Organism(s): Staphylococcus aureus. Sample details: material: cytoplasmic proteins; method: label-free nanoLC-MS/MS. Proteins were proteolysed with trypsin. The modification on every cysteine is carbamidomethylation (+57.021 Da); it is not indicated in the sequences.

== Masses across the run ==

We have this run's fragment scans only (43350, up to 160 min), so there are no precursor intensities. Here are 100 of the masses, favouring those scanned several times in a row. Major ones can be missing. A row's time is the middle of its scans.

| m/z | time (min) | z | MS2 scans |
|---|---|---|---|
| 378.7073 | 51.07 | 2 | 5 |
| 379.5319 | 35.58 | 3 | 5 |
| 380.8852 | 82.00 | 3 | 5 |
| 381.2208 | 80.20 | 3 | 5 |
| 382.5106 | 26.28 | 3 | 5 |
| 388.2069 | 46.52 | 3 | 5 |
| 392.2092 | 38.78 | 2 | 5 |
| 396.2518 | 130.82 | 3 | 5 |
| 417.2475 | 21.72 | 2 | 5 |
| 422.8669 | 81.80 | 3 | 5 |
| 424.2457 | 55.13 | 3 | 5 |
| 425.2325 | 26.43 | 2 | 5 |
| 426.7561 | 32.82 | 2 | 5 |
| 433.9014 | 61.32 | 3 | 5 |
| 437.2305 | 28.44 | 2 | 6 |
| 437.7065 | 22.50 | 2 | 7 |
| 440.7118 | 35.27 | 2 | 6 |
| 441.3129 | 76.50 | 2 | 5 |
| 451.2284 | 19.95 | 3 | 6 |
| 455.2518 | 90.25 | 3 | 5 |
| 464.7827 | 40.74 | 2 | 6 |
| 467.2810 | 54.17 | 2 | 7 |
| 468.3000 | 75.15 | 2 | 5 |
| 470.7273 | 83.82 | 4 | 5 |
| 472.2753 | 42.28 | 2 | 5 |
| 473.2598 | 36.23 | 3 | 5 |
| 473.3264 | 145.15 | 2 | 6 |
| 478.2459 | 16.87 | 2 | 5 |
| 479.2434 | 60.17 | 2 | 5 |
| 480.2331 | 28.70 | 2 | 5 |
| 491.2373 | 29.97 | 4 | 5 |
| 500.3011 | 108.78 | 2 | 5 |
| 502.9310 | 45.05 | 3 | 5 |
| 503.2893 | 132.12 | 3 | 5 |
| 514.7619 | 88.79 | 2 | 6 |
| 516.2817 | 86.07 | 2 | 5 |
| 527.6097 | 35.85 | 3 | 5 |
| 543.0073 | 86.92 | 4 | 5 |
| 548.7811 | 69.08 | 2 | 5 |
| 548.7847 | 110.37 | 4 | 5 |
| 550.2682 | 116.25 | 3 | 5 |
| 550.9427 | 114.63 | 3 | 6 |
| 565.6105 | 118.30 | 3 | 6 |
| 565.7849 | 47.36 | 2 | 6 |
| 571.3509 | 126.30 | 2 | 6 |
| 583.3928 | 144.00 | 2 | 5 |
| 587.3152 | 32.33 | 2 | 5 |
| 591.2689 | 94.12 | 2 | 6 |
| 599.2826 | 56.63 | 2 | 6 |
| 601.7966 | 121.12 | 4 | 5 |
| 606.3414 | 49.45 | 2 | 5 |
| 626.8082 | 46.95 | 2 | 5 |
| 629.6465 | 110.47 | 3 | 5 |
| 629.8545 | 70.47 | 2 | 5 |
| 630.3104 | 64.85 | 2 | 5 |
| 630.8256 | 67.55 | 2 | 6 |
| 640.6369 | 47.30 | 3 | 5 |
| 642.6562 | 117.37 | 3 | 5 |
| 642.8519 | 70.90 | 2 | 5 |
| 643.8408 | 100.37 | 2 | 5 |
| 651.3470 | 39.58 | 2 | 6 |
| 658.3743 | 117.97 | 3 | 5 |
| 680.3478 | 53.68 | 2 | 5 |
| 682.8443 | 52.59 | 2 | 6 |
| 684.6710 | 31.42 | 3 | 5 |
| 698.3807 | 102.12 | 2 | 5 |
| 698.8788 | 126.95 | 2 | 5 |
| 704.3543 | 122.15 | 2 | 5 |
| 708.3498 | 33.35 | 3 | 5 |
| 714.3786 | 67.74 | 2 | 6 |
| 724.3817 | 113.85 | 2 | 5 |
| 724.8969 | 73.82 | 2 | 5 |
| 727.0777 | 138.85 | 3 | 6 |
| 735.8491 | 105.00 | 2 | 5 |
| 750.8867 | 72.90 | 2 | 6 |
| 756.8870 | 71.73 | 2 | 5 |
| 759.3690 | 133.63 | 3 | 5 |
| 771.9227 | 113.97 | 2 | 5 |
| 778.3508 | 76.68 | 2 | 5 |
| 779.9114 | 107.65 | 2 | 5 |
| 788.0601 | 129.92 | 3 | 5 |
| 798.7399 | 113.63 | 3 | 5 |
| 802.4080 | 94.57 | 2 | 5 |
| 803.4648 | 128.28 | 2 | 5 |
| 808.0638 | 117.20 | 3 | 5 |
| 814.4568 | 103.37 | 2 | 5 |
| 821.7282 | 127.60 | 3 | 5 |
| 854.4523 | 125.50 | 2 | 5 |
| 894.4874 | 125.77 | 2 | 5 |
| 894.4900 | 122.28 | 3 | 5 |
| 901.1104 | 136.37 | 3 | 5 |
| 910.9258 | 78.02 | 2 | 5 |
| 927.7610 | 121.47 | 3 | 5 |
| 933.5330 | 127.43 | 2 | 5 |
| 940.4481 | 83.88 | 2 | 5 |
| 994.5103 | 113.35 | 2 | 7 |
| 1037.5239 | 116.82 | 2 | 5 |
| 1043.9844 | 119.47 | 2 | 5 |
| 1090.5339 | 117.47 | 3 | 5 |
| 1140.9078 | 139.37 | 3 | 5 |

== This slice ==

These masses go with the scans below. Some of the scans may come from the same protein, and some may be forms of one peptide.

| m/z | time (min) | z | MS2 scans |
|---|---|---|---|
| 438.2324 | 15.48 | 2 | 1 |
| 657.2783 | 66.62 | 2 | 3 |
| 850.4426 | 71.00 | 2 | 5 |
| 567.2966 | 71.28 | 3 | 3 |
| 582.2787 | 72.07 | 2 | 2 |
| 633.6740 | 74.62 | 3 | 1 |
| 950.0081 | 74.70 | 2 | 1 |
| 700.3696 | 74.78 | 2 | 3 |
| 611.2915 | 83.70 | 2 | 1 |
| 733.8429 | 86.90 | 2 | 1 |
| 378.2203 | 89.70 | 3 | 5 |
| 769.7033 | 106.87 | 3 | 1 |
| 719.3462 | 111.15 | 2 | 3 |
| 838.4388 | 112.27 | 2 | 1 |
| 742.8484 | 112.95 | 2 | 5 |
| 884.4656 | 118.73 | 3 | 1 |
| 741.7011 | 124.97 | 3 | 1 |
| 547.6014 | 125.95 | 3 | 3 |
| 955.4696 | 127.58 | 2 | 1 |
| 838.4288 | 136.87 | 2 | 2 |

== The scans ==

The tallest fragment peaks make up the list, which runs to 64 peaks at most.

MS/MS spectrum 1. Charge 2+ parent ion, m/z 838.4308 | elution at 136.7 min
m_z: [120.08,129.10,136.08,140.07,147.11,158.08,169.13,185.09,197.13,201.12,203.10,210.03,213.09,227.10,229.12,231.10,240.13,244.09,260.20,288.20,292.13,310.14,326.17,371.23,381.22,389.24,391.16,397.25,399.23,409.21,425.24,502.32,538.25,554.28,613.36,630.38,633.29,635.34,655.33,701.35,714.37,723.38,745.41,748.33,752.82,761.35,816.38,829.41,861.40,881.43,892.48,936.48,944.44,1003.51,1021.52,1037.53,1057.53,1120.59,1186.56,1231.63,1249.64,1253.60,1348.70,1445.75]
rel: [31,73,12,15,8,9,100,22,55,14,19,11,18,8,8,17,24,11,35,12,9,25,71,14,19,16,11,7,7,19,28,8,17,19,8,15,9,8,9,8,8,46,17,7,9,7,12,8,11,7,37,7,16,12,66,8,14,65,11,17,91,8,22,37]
Peak annotations: int(PV-CO) at 169.13; y10 at 1249.64; int(PVE) at 326.17; y8 at 1021.52; y9 at 1120.59; int(PV) at 197.13; y12^2 at 723.38; y7 at 892.48; y12 at 1445.75; y2 at 260.20; F immonium at 120.08; int(PVEV) at 425.24; b3-H2O at 310.14; y11 at 1348.70; int(PVEVE) at 554.28; a2 at 203.10; b4-H2O at 409.21; b2-H2O at 213.09; b2 at 231.10; b5-H2O at 538.25; y6 at 745.41; y10-H2O at 1231.63; y3 at 389.24; y5 at 630.38; y3-H2O at 371.23; int(VE-CO) at 201.12; y8-H2O at 1003.51; int(FDQ) at 391.16; int(DQ) at 244.09; b6 at 655.33; int(VE) at 229.12; int(PVEVEF) at 701.35; y12-H2O^2 at 714.37; y4 at 502.32; y5-NH3 at 613.36
Rank 1: ETPVEVEFDQIEKL
ID confidence: 0.90

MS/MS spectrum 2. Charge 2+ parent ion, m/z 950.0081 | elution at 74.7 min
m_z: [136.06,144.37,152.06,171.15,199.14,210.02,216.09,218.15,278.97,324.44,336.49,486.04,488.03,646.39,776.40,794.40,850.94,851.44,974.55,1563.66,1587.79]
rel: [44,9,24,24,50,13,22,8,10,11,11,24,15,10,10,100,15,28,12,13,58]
Peak annotations: y14^2 at 794.40; y14 at 1587.79; b2 at 199.14; y15^2 M+1 at 851.44; a2 at 171.15; y15^2 at 850.94; y6 at 646.39; y2 at 218.15
Rank 1: VVIPEEEETQVKDGKAK
ID confidence: 0.90

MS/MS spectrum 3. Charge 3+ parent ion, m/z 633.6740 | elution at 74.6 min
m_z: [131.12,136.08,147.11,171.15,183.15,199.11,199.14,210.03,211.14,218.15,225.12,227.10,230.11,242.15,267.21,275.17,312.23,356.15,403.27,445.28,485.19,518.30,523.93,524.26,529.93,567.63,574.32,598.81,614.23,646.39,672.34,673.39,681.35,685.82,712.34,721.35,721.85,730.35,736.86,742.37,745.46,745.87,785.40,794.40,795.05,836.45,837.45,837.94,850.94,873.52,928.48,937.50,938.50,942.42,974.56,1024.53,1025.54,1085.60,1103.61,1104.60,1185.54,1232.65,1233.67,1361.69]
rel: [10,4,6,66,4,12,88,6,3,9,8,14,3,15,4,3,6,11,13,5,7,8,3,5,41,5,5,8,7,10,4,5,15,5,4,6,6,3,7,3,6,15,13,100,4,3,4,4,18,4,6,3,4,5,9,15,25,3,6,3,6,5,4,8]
The same neutral mass as scan 2, at another charge and at about the same time. Recurring here: scan 2's b2, y2, y6, y14^2 and y15^2.
Peak annotations: y14^2 at 794.40; b2 at 199.14; a2 at 171.15; y14^3 at 529.93; y15^2 at 850.94; y12^2 at 681.35; y13^2 at 745.87; int(PE) at 227.10; y4 at 403.27; y14-H2O^2 at 785.40; int(PE-CO) at 199.11; int(PEE) at 356.15; y6 at 646.39; y9 at 974.56; y2 at 218.15; y12 at 1361.69; y5 at 518.30; int(PEEE) at 485.19; int(PEEEE) at 614.23; y13-H2O^2 at 736.86; b3 at 312.23; y7 at 745.46; y1 at 147.11; y10 at 1103.61; y15^3 at 567.63; y11 at 1232.65; y12-H2O^2 at 672.34; int(IP-CO) at 183.15; y8 at 873.52; y10-H2O at 1085.60; int(IP) at 211.14; int(TQ) at 230.11
Rank 1: VVIPEEEETQVKDGKAK
ID confidence: 0.99

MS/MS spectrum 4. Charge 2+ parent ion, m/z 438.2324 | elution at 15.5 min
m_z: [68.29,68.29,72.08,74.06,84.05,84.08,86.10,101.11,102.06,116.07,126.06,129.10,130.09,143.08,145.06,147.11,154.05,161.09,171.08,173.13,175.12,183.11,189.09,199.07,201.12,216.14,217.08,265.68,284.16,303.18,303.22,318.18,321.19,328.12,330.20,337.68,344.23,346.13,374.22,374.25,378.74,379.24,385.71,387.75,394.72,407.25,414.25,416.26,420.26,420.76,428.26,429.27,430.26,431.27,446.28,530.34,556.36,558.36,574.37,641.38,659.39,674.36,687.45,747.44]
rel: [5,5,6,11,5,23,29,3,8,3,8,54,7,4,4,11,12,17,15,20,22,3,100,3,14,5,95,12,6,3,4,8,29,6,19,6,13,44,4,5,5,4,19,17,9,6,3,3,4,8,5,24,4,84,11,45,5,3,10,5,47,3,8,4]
Peak annotations: a2 at 189.09; b2 at 217.08; y4 at 431.27; y6 at 659.39; y5 at 530.34; b3 at 346.13; y6-H2O^2 at 321.19; K-NH3 immonium at 84.08; y1 at 175.12; y6^2 at 330.20; y7-H2O^2 at 385.71; y5^2 at 265.68; y7^2 at 394.72; E immonium at 102.06; V immonium at 72.08; b3-H2O at 328.12; y4^2 at 216.14; y3 at 374.25; E-H2O immonium at 84.05; y6-H2O at 641.38; y2 at 303.22; y4-NH3 at 414.25; b2-H2O at 199.07; K immonium at 101.11
Rank 1: SEEVGAKR
ID confidence: 0.99
Another precursor seems to contribute: TSIKKGNK, 2+, precursor 438.27. Ions: y1 at 147.11; y3 at 318.18; y4 at 446.28; b5 at 558.36; y5 at 574.37; y6 at 687.45

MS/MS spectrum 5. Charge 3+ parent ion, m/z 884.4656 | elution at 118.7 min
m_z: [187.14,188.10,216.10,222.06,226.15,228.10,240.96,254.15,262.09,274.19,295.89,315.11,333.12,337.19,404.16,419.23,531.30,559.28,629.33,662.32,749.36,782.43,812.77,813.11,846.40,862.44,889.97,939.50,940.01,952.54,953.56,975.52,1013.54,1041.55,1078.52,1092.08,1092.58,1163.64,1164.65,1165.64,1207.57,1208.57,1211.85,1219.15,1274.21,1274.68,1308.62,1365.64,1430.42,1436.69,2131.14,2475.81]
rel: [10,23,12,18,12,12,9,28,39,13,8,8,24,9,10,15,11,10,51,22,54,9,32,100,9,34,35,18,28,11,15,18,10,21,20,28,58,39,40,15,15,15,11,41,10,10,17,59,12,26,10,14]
Peak annotations: y22^2 M+1 at 1092.58; y5 at 629.33; y10 M+1 at 1164.65; y10 at 1163.64; y18^2 at 889.97; y25^3 at 812.77; y19^2 M+1 at 940.01; y22^2 at 1092.08; int(PGV) at 254.15; a2 at 188.10; y21^2 at 1041.55; y19^2 at 939.50; y2 at 274.19; b2 at 216.10; y8 at 952.54; int(PGVTGF) at 559.28; y15^2 at 782.43
Rank 1: NTPGVTGFVGSAGAGSKPNPLLPEEVR
ID confidence: 0.90

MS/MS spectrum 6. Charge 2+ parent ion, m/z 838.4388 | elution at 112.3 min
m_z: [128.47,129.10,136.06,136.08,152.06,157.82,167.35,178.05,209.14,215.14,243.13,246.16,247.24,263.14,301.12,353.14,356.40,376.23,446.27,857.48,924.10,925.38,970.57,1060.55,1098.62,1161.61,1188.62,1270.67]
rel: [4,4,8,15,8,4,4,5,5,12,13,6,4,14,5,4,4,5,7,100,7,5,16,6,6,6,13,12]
Peak annotations: y8 at 857.48; y9 at 970.57; Y immonium at 136.08; b2 at 243.13; a2 at 215.14; y12 at 1270.67; y4 at 446.27; y2 at 246.16; y10 at 1098.62; int(GDQ) at 301.12
Rank 1: LEYGDQLPSNLSIAR
ID confidence: 0.99

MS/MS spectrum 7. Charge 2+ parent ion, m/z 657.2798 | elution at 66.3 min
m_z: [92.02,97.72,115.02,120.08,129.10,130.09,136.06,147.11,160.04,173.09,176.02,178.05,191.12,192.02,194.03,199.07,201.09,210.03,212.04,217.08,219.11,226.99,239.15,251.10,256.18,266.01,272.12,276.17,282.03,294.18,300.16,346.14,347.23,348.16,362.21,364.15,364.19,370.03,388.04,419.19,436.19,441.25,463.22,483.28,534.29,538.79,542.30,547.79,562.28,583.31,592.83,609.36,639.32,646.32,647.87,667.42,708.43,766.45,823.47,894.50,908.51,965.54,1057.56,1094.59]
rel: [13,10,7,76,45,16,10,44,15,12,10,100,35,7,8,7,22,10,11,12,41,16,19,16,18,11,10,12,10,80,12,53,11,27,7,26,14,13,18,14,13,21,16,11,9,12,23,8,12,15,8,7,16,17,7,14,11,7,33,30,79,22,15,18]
Peak annotations: no ion series assigned
Rank 1: no peptide assigned
A peptide near this m/z would explain some peaks: FAEAAGGKGYTIK, 2+, precursor 656.85. Ions: y1 at 147.11; b2 at 219.11; b3 at 348.16; b4 at 419.19; y7 at 766.45; y8 at 823.47; y9 at 894.50; y10 at 965.54; y11 at 1094.59

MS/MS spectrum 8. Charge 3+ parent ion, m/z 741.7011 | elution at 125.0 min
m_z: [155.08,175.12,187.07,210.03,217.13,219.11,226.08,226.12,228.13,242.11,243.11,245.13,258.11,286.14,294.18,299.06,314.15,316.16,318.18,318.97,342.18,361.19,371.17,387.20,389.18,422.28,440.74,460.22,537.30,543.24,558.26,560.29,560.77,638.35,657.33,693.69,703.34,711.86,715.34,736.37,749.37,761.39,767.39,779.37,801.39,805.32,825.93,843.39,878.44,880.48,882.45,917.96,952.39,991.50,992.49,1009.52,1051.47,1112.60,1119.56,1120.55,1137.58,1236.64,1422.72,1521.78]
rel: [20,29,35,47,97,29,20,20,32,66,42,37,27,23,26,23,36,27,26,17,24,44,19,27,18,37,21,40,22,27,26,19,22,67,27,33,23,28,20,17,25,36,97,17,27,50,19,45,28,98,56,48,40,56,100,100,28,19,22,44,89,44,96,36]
Peak annotations: y8 at 1009.52; y8-NH3 at 992.49; y7 at 880.48; int(PF-CO) at 217.13; y6 at 767.39; y12 at 1422.72; y9 at 1137.58; y5 at 638.35; b3 at 242.11; y17^2 at 991.50; y15^2 at 882.45; y16^2 at 917.96; y10 at 1236.64; a4 at 361.19; y9-NH3 at 1120.55; int(NQ) at 243.11; b5 at 460.22; int(PF) at 245.13; y3 at 422.28; y13^2 at 761.39; int(ANQ) at 314.15; y13 at 1521.78; int(GE) at 187.07; y18^3 at 693.69; int(QV) at 228.13; int(FA) at 219.11; y12^2 at 711.86; int(PFANQV) at 657.33; int(QE) at 258.11; int(PFA) at 316.16; b8 at 801.39; y2 at 294.18; int(PFANQ) at 558.26; int(NQV) at 342.18; y12-NH3^2 at 703.34; int(VGE) at 286.14; y9-NH3^2 at 560.77; y9-H2O at 1119.56; y4 at 537.30; y7^2 at 440.74; int(GP) at 155.08; y9-H2O^2 at 560.29; b4-H2O at 371.17; b4 at 389.18
Rank 1: SGPFANQVGEVQEIETDKFK
ID confidence: 0.99

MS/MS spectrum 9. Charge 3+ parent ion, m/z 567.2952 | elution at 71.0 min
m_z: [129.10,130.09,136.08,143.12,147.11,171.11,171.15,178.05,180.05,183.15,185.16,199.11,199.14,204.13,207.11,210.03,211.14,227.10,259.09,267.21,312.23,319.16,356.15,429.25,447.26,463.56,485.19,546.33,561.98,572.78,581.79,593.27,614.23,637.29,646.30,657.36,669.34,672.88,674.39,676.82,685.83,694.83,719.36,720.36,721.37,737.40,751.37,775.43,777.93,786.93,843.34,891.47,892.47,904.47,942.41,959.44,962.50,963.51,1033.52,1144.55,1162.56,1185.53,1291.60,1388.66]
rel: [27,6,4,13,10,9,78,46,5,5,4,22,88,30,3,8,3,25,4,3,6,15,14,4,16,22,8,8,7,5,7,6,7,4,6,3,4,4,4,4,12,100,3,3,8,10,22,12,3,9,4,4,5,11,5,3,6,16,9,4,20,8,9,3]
Against scan 3, the neutral mass is about 199.14 Da lighter. Shared peaks include scan 3's b2, b3 and y1. Shifted by that mass: that scan's y4 to 204.13 (y2 here), y5 to 319.16 (y3 here), y6 to 447.26 (y4 here), y7 to 546.33 (y5 here), y8 to 674.39 (y6 here).
Peak annotations: y12^2 at 694.83; b2 at 199.14; a2 at 171.15; y2 at 204.13; y1-H2O at 129.10; int(PE) at 227.10; int(PE-CO) at 199.11; y13^2 at 751.37; y12^3 at 463.56; y10 at 1162.56; y4 at 447.26; y3 at 319.16; int(PEE) at 356.15; y12-H2O^2 at 685.83; y7 at 775.43; y8 at 904.47; y1 at 147.11; y11 at 1291.60; y9 at 1033.52; int(PEEE) at 485.19; y5 at 546.33; int(PEEEE) at 614.23; y10^2 at 581.79; y1-NH3 at 130.09; b3 at 312.23; y11^2 at 646.30; int(IP-CO) at 183.15; y10-H2O^2 at 572.78; int(EE) at 259.09; y6 at 674.39; y4-H2O at 429.25; y10-H2O at 1144.55; int(IP) at 211.14; y12 at 1388.66; y6-NH3 at 657.36
Rank 1: VVIPEEEETQVKDGK
ID confidence: 0.99

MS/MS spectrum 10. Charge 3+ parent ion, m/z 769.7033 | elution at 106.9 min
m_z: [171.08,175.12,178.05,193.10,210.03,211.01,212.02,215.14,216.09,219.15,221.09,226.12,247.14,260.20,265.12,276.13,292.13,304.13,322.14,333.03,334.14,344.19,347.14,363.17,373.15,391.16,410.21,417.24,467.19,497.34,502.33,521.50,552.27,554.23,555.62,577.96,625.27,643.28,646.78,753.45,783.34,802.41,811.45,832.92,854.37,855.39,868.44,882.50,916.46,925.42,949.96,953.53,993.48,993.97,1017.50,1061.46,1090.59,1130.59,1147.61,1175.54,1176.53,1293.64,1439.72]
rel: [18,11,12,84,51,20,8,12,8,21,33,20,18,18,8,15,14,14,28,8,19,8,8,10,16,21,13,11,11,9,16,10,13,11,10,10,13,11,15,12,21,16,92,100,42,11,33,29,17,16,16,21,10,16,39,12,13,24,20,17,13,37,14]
Peak annotations: y15^2 at 832.92; y7 at 811.45; a2 at 193.10; b2 at 221.09; y16^2 at 868.44; y8 at 882.50; b3 at 322.14; y11-NH3 at 1130.59; b4-H2O at 391.16; y9 at 953.53; y11 at 1147.61; int(PQ) at 226.12; y2 at 260.20; y17^2 at 949.96; y4 at 502.33; y13 at 1439.72; b3-H2O at 304.13; int(QY) at 292.13; int(PPDEI) at 552.27; y10 at 1090.59; b5-H2O at 554.23; y18^2 at 993.48; int(YT) at 265.12
Rank 1: GYTSYAPQYEGHAAPPDEILK
ID confidence: 0.99

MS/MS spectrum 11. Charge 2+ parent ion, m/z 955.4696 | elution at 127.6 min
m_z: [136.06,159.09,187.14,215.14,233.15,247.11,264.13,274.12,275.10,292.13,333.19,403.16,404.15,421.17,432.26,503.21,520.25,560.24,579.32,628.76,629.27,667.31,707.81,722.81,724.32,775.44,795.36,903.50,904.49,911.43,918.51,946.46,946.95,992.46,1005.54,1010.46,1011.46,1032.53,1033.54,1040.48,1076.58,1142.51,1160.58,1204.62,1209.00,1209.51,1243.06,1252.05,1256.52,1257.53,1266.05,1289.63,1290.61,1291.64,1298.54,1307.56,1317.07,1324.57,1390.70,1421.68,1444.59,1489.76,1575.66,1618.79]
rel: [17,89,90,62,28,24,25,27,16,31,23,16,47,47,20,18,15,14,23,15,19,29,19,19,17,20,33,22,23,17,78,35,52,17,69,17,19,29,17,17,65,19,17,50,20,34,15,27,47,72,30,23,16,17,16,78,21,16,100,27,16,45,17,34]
Peak annotations: y13 at 1390.70; y8 at 918.51; y9 at 1005.54; y10 at 1076.58; precursor-NH3^2 at 946.95; y11 at 1204.62; b3 at 421.17; b3-NH3 at 404.15; y14 at 1489.76; precursor-H2O^2 at 946.46; y15 at 1618.79; b2 at 292.13; b2-H2O at 274.12; a2 at 264.13; y5 at 579.32; y3 at 333.19; y4 at 432.26; b4-NH3 at 503.21; b2-NH3 at 275.10; b3-H2O at 403.16; b4 at 520.25; b5-NH3 at 560.24
Rank 1: QYEVGEQASPIEFVTGR
ID confidence: 0.99

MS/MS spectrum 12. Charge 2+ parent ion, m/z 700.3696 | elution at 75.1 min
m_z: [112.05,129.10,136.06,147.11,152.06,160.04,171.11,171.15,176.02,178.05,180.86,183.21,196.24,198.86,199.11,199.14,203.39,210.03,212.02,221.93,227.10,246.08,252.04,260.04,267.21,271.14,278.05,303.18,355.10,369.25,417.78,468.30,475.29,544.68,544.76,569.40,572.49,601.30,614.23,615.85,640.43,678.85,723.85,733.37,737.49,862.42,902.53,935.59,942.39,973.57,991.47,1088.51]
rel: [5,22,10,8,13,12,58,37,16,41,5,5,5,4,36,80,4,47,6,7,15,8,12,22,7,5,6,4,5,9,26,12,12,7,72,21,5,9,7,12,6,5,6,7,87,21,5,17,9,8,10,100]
Compared with scan 9, this peptide measures about 300.14 Da lighter. The peaks in common include that scan's b2 and y1. Shifted by that mass, divided by the ion's charge: that scan's y7 to 475.29 (y4 here), y9 to 733.37 (y6 here), y10 to 862.42 (y7 here), y12 to 1088.51 (y9 here), y12^2 to 544.76 (y9^2 here).
Peak annotations: y9 at 1088.51; b2 at 199.14; y9^2 at 544.76; a2 at 171.15; y1-H2O at 129.10; y7 at 862.42; y4 at 475.29; y10^2 at 601.30; y1 at 147.11; y6 at 733.37; int(PEEEE) at 614.23
Rank 1: VVIPEEEETQVK
ID confidence: 0.99

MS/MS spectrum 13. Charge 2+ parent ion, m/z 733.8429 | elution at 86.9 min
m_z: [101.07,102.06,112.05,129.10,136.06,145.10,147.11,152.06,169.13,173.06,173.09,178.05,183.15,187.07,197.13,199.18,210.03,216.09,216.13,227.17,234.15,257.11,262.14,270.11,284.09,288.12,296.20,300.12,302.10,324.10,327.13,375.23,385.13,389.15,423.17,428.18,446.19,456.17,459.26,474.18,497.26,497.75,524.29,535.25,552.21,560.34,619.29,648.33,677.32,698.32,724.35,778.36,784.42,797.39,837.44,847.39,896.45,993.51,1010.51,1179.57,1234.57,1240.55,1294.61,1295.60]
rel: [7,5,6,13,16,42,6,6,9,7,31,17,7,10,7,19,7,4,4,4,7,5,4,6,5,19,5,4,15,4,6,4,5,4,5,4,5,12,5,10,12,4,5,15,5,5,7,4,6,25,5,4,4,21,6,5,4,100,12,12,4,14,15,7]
Peak annotations: y8 at 993.51; a2 at 145.10; b2 at 173.09; y5 at 698.32; y6 at 797.39; b3 at 288.12; y4 at 535.25; y11 at 1294.61; int(DGE) at 302.10; y1-H2O at 129.10; b5-H2O at 456.17; y8^2 at 497.26; y10 at 1179.57; int(AD) at 187.07; b5 at 474.18; int(PV-CO) at 169.13; int(PV) at 197.13; int(DG) at 173.06; int(PVVYC) at 619.29; b4-H2O at 327.13; b3-H2O at 270.11; y1 at 147.11; int(DGE-H2O) at 284.09; E immonium at 102.06; int(PVVY) at 459.26; int(PVV) at 296.20; a5 at 446.19; int(YCLD) at 552.21; int(YC) at 324.10; y7 at 896.45; y3 at 375.23; y2 at 262.14
Rank 1: TADGEPVVYCLDK
ID confidence: 0.99

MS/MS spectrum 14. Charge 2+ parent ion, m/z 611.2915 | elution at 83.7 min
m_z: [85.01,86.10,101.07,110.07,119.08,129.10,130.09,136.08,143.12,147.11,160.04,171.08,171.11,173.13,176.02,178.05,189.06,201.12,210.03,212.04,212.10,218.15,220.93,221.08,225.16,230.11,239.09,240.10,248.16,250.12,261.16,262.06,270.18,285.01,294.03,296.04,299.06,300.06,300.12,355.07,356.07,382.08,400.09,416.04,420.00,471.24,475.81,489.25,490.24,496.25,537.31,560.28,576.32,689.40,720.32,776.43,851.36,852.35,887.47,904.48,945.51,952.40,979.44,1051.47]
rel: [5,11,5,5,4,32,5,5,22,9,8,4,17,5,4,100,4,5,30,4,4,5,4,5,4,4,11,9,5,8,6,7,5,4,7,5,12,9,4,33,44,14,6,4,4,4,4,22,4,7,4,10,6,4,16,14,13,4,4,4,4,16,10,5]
Peak annotations: y1-H2O at 129.10; y5 at 489.25; a2 at 143.12; b2 at 171.11; y7 at 720.32; y9 at 952.40; y8 at 851.36; L/I immonium at 86.10; y6 at 560.28; y1 at 147.11; y3 at 261.16; y1-NH3 at 130.09; b3 at 270.18; y10 at 1051.47
Rank 1: GIVTMCAPMGGK
ID confidence: 0.99

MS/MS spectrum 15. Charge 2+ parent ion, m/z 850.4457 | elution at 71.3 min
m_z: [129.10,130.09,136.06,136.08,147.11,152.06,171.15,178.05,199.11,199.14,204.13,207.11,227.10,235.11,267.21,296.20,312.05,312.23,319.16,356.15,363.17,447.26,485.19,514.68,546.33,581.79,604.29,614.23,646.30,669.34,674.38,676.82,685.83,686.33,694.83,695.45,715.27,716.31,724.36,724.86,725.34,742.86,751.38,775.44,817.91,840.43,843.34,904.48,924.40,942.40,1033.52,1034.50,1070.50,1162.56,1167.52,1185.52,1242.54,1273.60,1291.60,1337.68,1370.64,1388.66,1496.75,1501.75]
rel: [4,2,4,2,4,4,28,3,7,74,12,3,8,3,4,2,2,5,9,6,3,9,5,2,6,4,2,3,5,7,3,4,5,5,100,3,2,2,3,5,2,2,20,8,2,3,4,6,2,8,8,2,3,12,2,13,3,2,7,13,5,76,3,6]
The same neutral mass as scan 9, at another charge and at about the same time. The peaks in common include that scan's y9, y10, y10^2, y11, y11^2, y12, y12^2 and y13^2.
Peak annotations: y12^2 at 694.83; y12 at 1388.66; b2 at 199.14; a2 at 171.15; y13^2 at 751.38; y2 at 204.13; y10 at 1162.56; y4 at 447.26; y3 at 319.16; y9 at 1033.52; y7 at 775.44; int(PE) at 227.10; y11 at 1291.60; int(PE-CO) at 199.11; int(PEE) at 356.15; y13 at 1501.75; y5 at 546.33; y8 at 904.48; y12-NH3^2 at 686.33; y11^2 at 646.30; y12-H2O^2 at 685.83; b3 at 312.23; int(PEEE) at 485.19; y12-H2O at 1370.64; y10^2 at 581.79; y1 at 147.11; y1-H2O at 129.10; int(PEEEE) at 614.23; y6 at 674.38; b13 at 1496.75; y1-NH3 at 130.09; y11-H2O at 1273.60; y13-NH3^2 at 742.86
Rank 1: VVIPEEEETQVKDGK
ID confidence: 0.99

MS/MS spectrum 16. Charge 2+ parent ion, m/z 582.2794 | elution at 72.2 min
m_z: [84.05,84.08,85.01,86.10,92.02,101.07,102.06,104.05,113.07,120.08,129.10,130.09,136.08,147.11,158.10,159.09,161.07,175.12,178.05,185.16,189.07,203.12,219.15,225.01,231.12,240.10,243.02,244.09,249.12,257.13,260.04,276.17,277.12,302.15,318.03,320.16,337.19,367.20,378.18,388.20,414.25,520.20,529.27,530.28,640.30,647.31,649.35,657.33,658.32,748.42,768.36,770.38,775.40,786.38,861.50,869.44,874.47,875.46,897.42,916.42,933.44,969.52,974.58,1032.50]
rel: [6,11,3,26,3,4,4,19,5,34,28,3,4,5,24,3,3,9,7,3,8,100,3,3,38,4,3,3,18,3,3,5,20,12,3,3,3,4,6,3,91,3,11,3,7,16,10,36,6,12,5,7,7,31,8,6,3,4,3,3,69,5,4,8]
Peak annotations: a2 at 203.12; y4 at 414.25; y8 at 933.44; b2 at 231.12; y6 at 657.33; F immonium at 120.08; y7 at 786.38; int(FE) at 277.12; M immonium at 104.05; int(FE-CO) at 249.12; y5 at 529.27; y1 at 175.12; y6-NH3 at 640.30; E-H2O immonium at 84.05; b3 at 378.18; y7-H2O at 768.36; E immonium at 102.06; Q immonium at 101.07; y8-NH3 at 916.42; int(QD) at 244.09; int(FEQD) at 520.20; y6-H2O^2 at 320.16
Rank 1: MVFEQDPAAR
ID confidence: 0.99
Another precursor seems to contribute: DRQQEIVVKGANETR, 3+, precursor 581.64. Ions: y2 at 276.17; y6 at 647.31; b6 at 770.38; y7 at 775.40; b7 at 869.44

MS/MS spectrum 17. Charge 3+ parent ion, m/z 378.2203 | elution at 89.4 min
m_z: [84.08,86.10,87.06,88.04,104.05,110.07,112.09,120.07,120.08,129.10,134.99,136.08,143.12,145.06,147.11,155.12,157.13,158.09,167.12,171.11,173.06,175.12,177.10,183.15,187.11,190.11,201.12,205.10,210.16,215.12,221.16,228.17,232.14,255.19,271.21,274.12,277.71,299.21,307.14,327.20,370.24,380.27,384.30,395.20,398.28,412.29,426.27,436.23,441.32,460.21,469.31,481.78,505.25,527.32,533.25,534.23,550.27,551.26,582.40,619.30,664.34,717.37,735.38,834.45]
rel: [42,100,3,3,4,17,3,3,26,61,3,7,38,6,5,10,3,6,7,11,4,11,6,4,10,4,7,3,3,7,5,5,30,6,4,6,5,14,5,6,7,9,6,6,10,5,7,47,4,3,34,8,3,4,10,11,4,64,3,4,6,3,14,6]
Peak annotations: no ion series assigned
Rank 1: unassigned

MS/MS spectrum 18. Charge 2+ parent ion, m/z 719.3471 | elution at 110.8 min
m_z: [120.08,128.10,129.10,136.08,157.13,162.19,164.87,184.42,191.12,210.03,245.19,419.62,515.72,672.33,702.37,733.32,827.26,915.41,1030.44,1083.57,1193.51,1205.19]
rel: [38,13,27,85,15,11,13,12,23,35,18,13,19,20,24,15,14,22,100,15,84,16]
Peak annotations: b9 at 1030.44; Y immonium at 136.08; b10 at 1193.51; b8 at 915.41; b6 at 672.33; b9^2 at 515.72; y2 at 245.19
Rank 1: TRN[Deamidated]GEIQDDYII
ID confidence: 0.75

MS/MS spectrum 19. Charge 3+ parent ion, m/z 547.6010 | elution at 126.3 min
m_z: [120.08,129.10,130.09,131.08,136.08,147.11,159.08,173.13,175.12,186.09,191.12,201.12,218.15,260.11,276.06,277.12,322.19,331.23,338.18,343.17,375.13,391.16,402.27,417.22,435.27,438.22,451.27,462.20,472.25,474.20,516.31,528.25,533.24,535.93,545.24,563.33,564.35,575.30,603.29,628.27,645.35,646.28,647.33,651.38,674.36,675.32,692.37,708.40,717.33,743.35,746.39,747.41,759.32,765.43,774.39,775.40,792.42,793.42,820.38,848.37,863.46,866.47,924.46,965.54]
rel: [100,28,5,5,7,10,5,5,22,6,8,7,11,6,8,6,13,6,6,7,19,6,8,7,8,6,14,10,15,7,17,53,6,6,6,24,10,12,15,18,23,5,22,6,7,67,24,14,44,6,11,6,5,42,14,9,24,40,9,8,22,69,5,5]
Peak annotations: b2-NH3^2 at 120.08; b6 at 717.33; y6 at 793.42; y5 at 692.37; y4 at 563.33; y1 at 175.12; b4 at 472.25; b5 at 603.29; y2 at 322.19; a5 at 575.30; a7 at 820.38; b7 at 848.37; y3 at 435.27; y5-H2O at 674.36; y7 at 924.46
Rank 1: RVESMNMTEQIFR
ID confidence: 0.99
Another precursor seems to contribute: VCDVATMAFENAIAK, 3+, precursor 547.27. Ions: y1 at 147.11; y2 at 218.15; b2 at 260.11; y3 at 331.23; b3 at 375.13; y4 at 402.27; b4 at 474.20; y5 at 516.31; b5 at 545.24; y6 at 645.35; y7 at 792.42; y8 at 863.46

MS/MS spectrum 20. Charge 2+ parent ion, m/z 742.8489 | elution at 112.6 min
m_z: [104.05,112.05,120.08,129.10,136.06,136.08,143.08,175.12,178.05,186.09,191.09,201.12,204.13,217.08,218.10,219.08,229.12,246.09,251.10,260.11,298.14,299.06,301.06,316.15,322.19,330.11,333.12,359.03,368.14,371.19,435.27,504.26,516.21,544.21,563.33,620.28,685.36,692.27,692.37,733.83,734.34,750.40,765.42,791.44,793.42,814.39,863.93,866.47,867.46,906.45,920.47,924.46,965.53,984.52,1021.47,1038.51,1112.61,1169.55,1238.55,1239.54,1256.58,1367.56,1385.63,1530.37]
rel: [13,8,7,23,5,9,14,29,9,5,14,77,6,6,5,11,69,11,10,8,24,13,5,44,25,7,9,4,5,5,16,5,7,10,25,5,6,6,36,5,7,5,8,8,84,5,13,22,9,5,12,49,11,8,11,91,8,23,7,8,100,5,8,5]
Relative to scan 19, the neutral mass is about 156.10 Da lighter. Shared peaks include that scan's y1, y2, y3, y4, y5, y6 and y7. Shifted by that mass: scan 19's b4 to 316.15 (b3 here).
Peak annotations: y10 at 1256.58; y8 at 1038.51; y6 at 793.42; a2 at 201.12; b2 at 229.12; y7 at 924.46; b3 at 316.15; y5 at 692.37; y1 at 175.12; y2 at 322.19; y4 at 563.33; b3-H2O at 298.14; y9 at 1169.55; y3 at 435.27; int(SM-CO) at 191.09; M immonium at 104.05; int(SM) at 219.08; y8-NH3 at 1021.47; int(MN) at 246.09; b5-NH3 at 544.21; int(SMN) at 333.12; y10-NH3 at 1239.54; y11 at 1385.63; precursor-NH3^2 at 734.34; F immonium at 120.08; int(ES) at 217.08; int(EQI) at 371.19; y7-H2O at 906.45; y10-NH3^2 at 620.28; int(MN-CO) at 218.10
Rank 1: VESMNMTEQIFR
ID confidence: 0.99

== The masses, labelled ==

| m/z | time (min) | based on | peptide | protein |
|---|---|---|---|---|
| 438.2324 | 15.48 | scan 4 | SEEVGAKR | nusG |
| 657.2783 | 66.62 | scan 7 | unassigned | - |
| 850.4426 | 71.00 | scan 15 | VVIPEEEETQVKDGK | nusG |
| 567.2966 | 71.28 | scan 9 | VVIPEEEETQVKDGK | nusG |
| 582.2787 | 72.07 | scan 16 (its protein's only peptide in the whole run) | MVFEQDPAAR | cysE (rests on one peptide) |
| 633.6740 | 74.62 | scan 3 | VVIPEEEETQVKDGKAK | nusG |
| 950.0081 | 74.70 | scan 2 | VVIPEEEETQVKDGKAK | nusG |
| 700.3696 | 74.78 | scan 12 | VVIPEEEETQVK | nusG |
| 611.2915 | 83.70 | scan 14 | GIVTMCAPMGGK | Carboxylesterase (A0A0D6HZA6) |
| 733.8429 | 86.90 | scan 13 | TADGEPVVYCLDK | UbiC transcription regulator-associated domain protein (A0A0U1MKZ3) |
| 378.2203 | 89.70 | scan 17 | unassigned | - |
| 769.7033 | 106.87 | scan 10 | GYTSYAPQYEGHAAPPDEILK | Carboxylesterase (A0A0D6HZA6) |
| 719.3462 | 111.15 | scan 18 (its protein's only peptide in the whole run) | TRN[Deamidated]GEIQDDYII (uncertain) | cysE, if the peptide is right (rests on one peptide) |
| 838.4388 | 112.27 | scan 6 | LEYGDQLPSNLSIAR | UbiC transcription regulator-associated domain protein (A0A0U1MKZ3) |
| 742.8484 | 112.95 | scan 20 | VESMNMTEQIFR | nusG |
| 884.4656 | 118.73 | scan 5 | NTPGVTGFVGSAGAGSKPNPLLPEEVR | nusG |
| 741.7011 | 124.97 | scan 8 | SGPFANQVGEVQEIETDKFK | nusG |
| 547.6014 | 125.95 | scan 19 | RVESMNMTEQIFR | nusG |
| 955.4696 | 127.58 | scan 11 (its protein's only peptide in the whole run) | QYEVGEQASPIEFVTGR | GTP diphosphokinase (A0AAW4Y4V8) (rests on one peptide) |
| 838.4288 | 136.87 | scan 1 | ETPVEVEFDQIEKL | nusG |

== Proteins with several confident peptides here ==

- Scans 1, 2, 3, 4, 5, 8, 9, 12, 15, 19 and 20: 9 peptides of Transcription termination/antitermination protein NusG (nusG, P0A095). These scans cover residues 2-9, 30-59, 86-112, 139-158 and 169-182 of its 182 residues.
- Scans 6 and 13: 2 peptides of UbiC transcription regulator-associated domain protein (BN1321_240125, A0A0U1MKZ3). These scans cover residues 29-43 and 138-150 of its 243 residues.
- Scans 10 and 14: 2 peptides of Carboxylesterase (est_1, A0A0D6HZA6). These scans cover residues 42-62 and 110-121 of its 246 residues.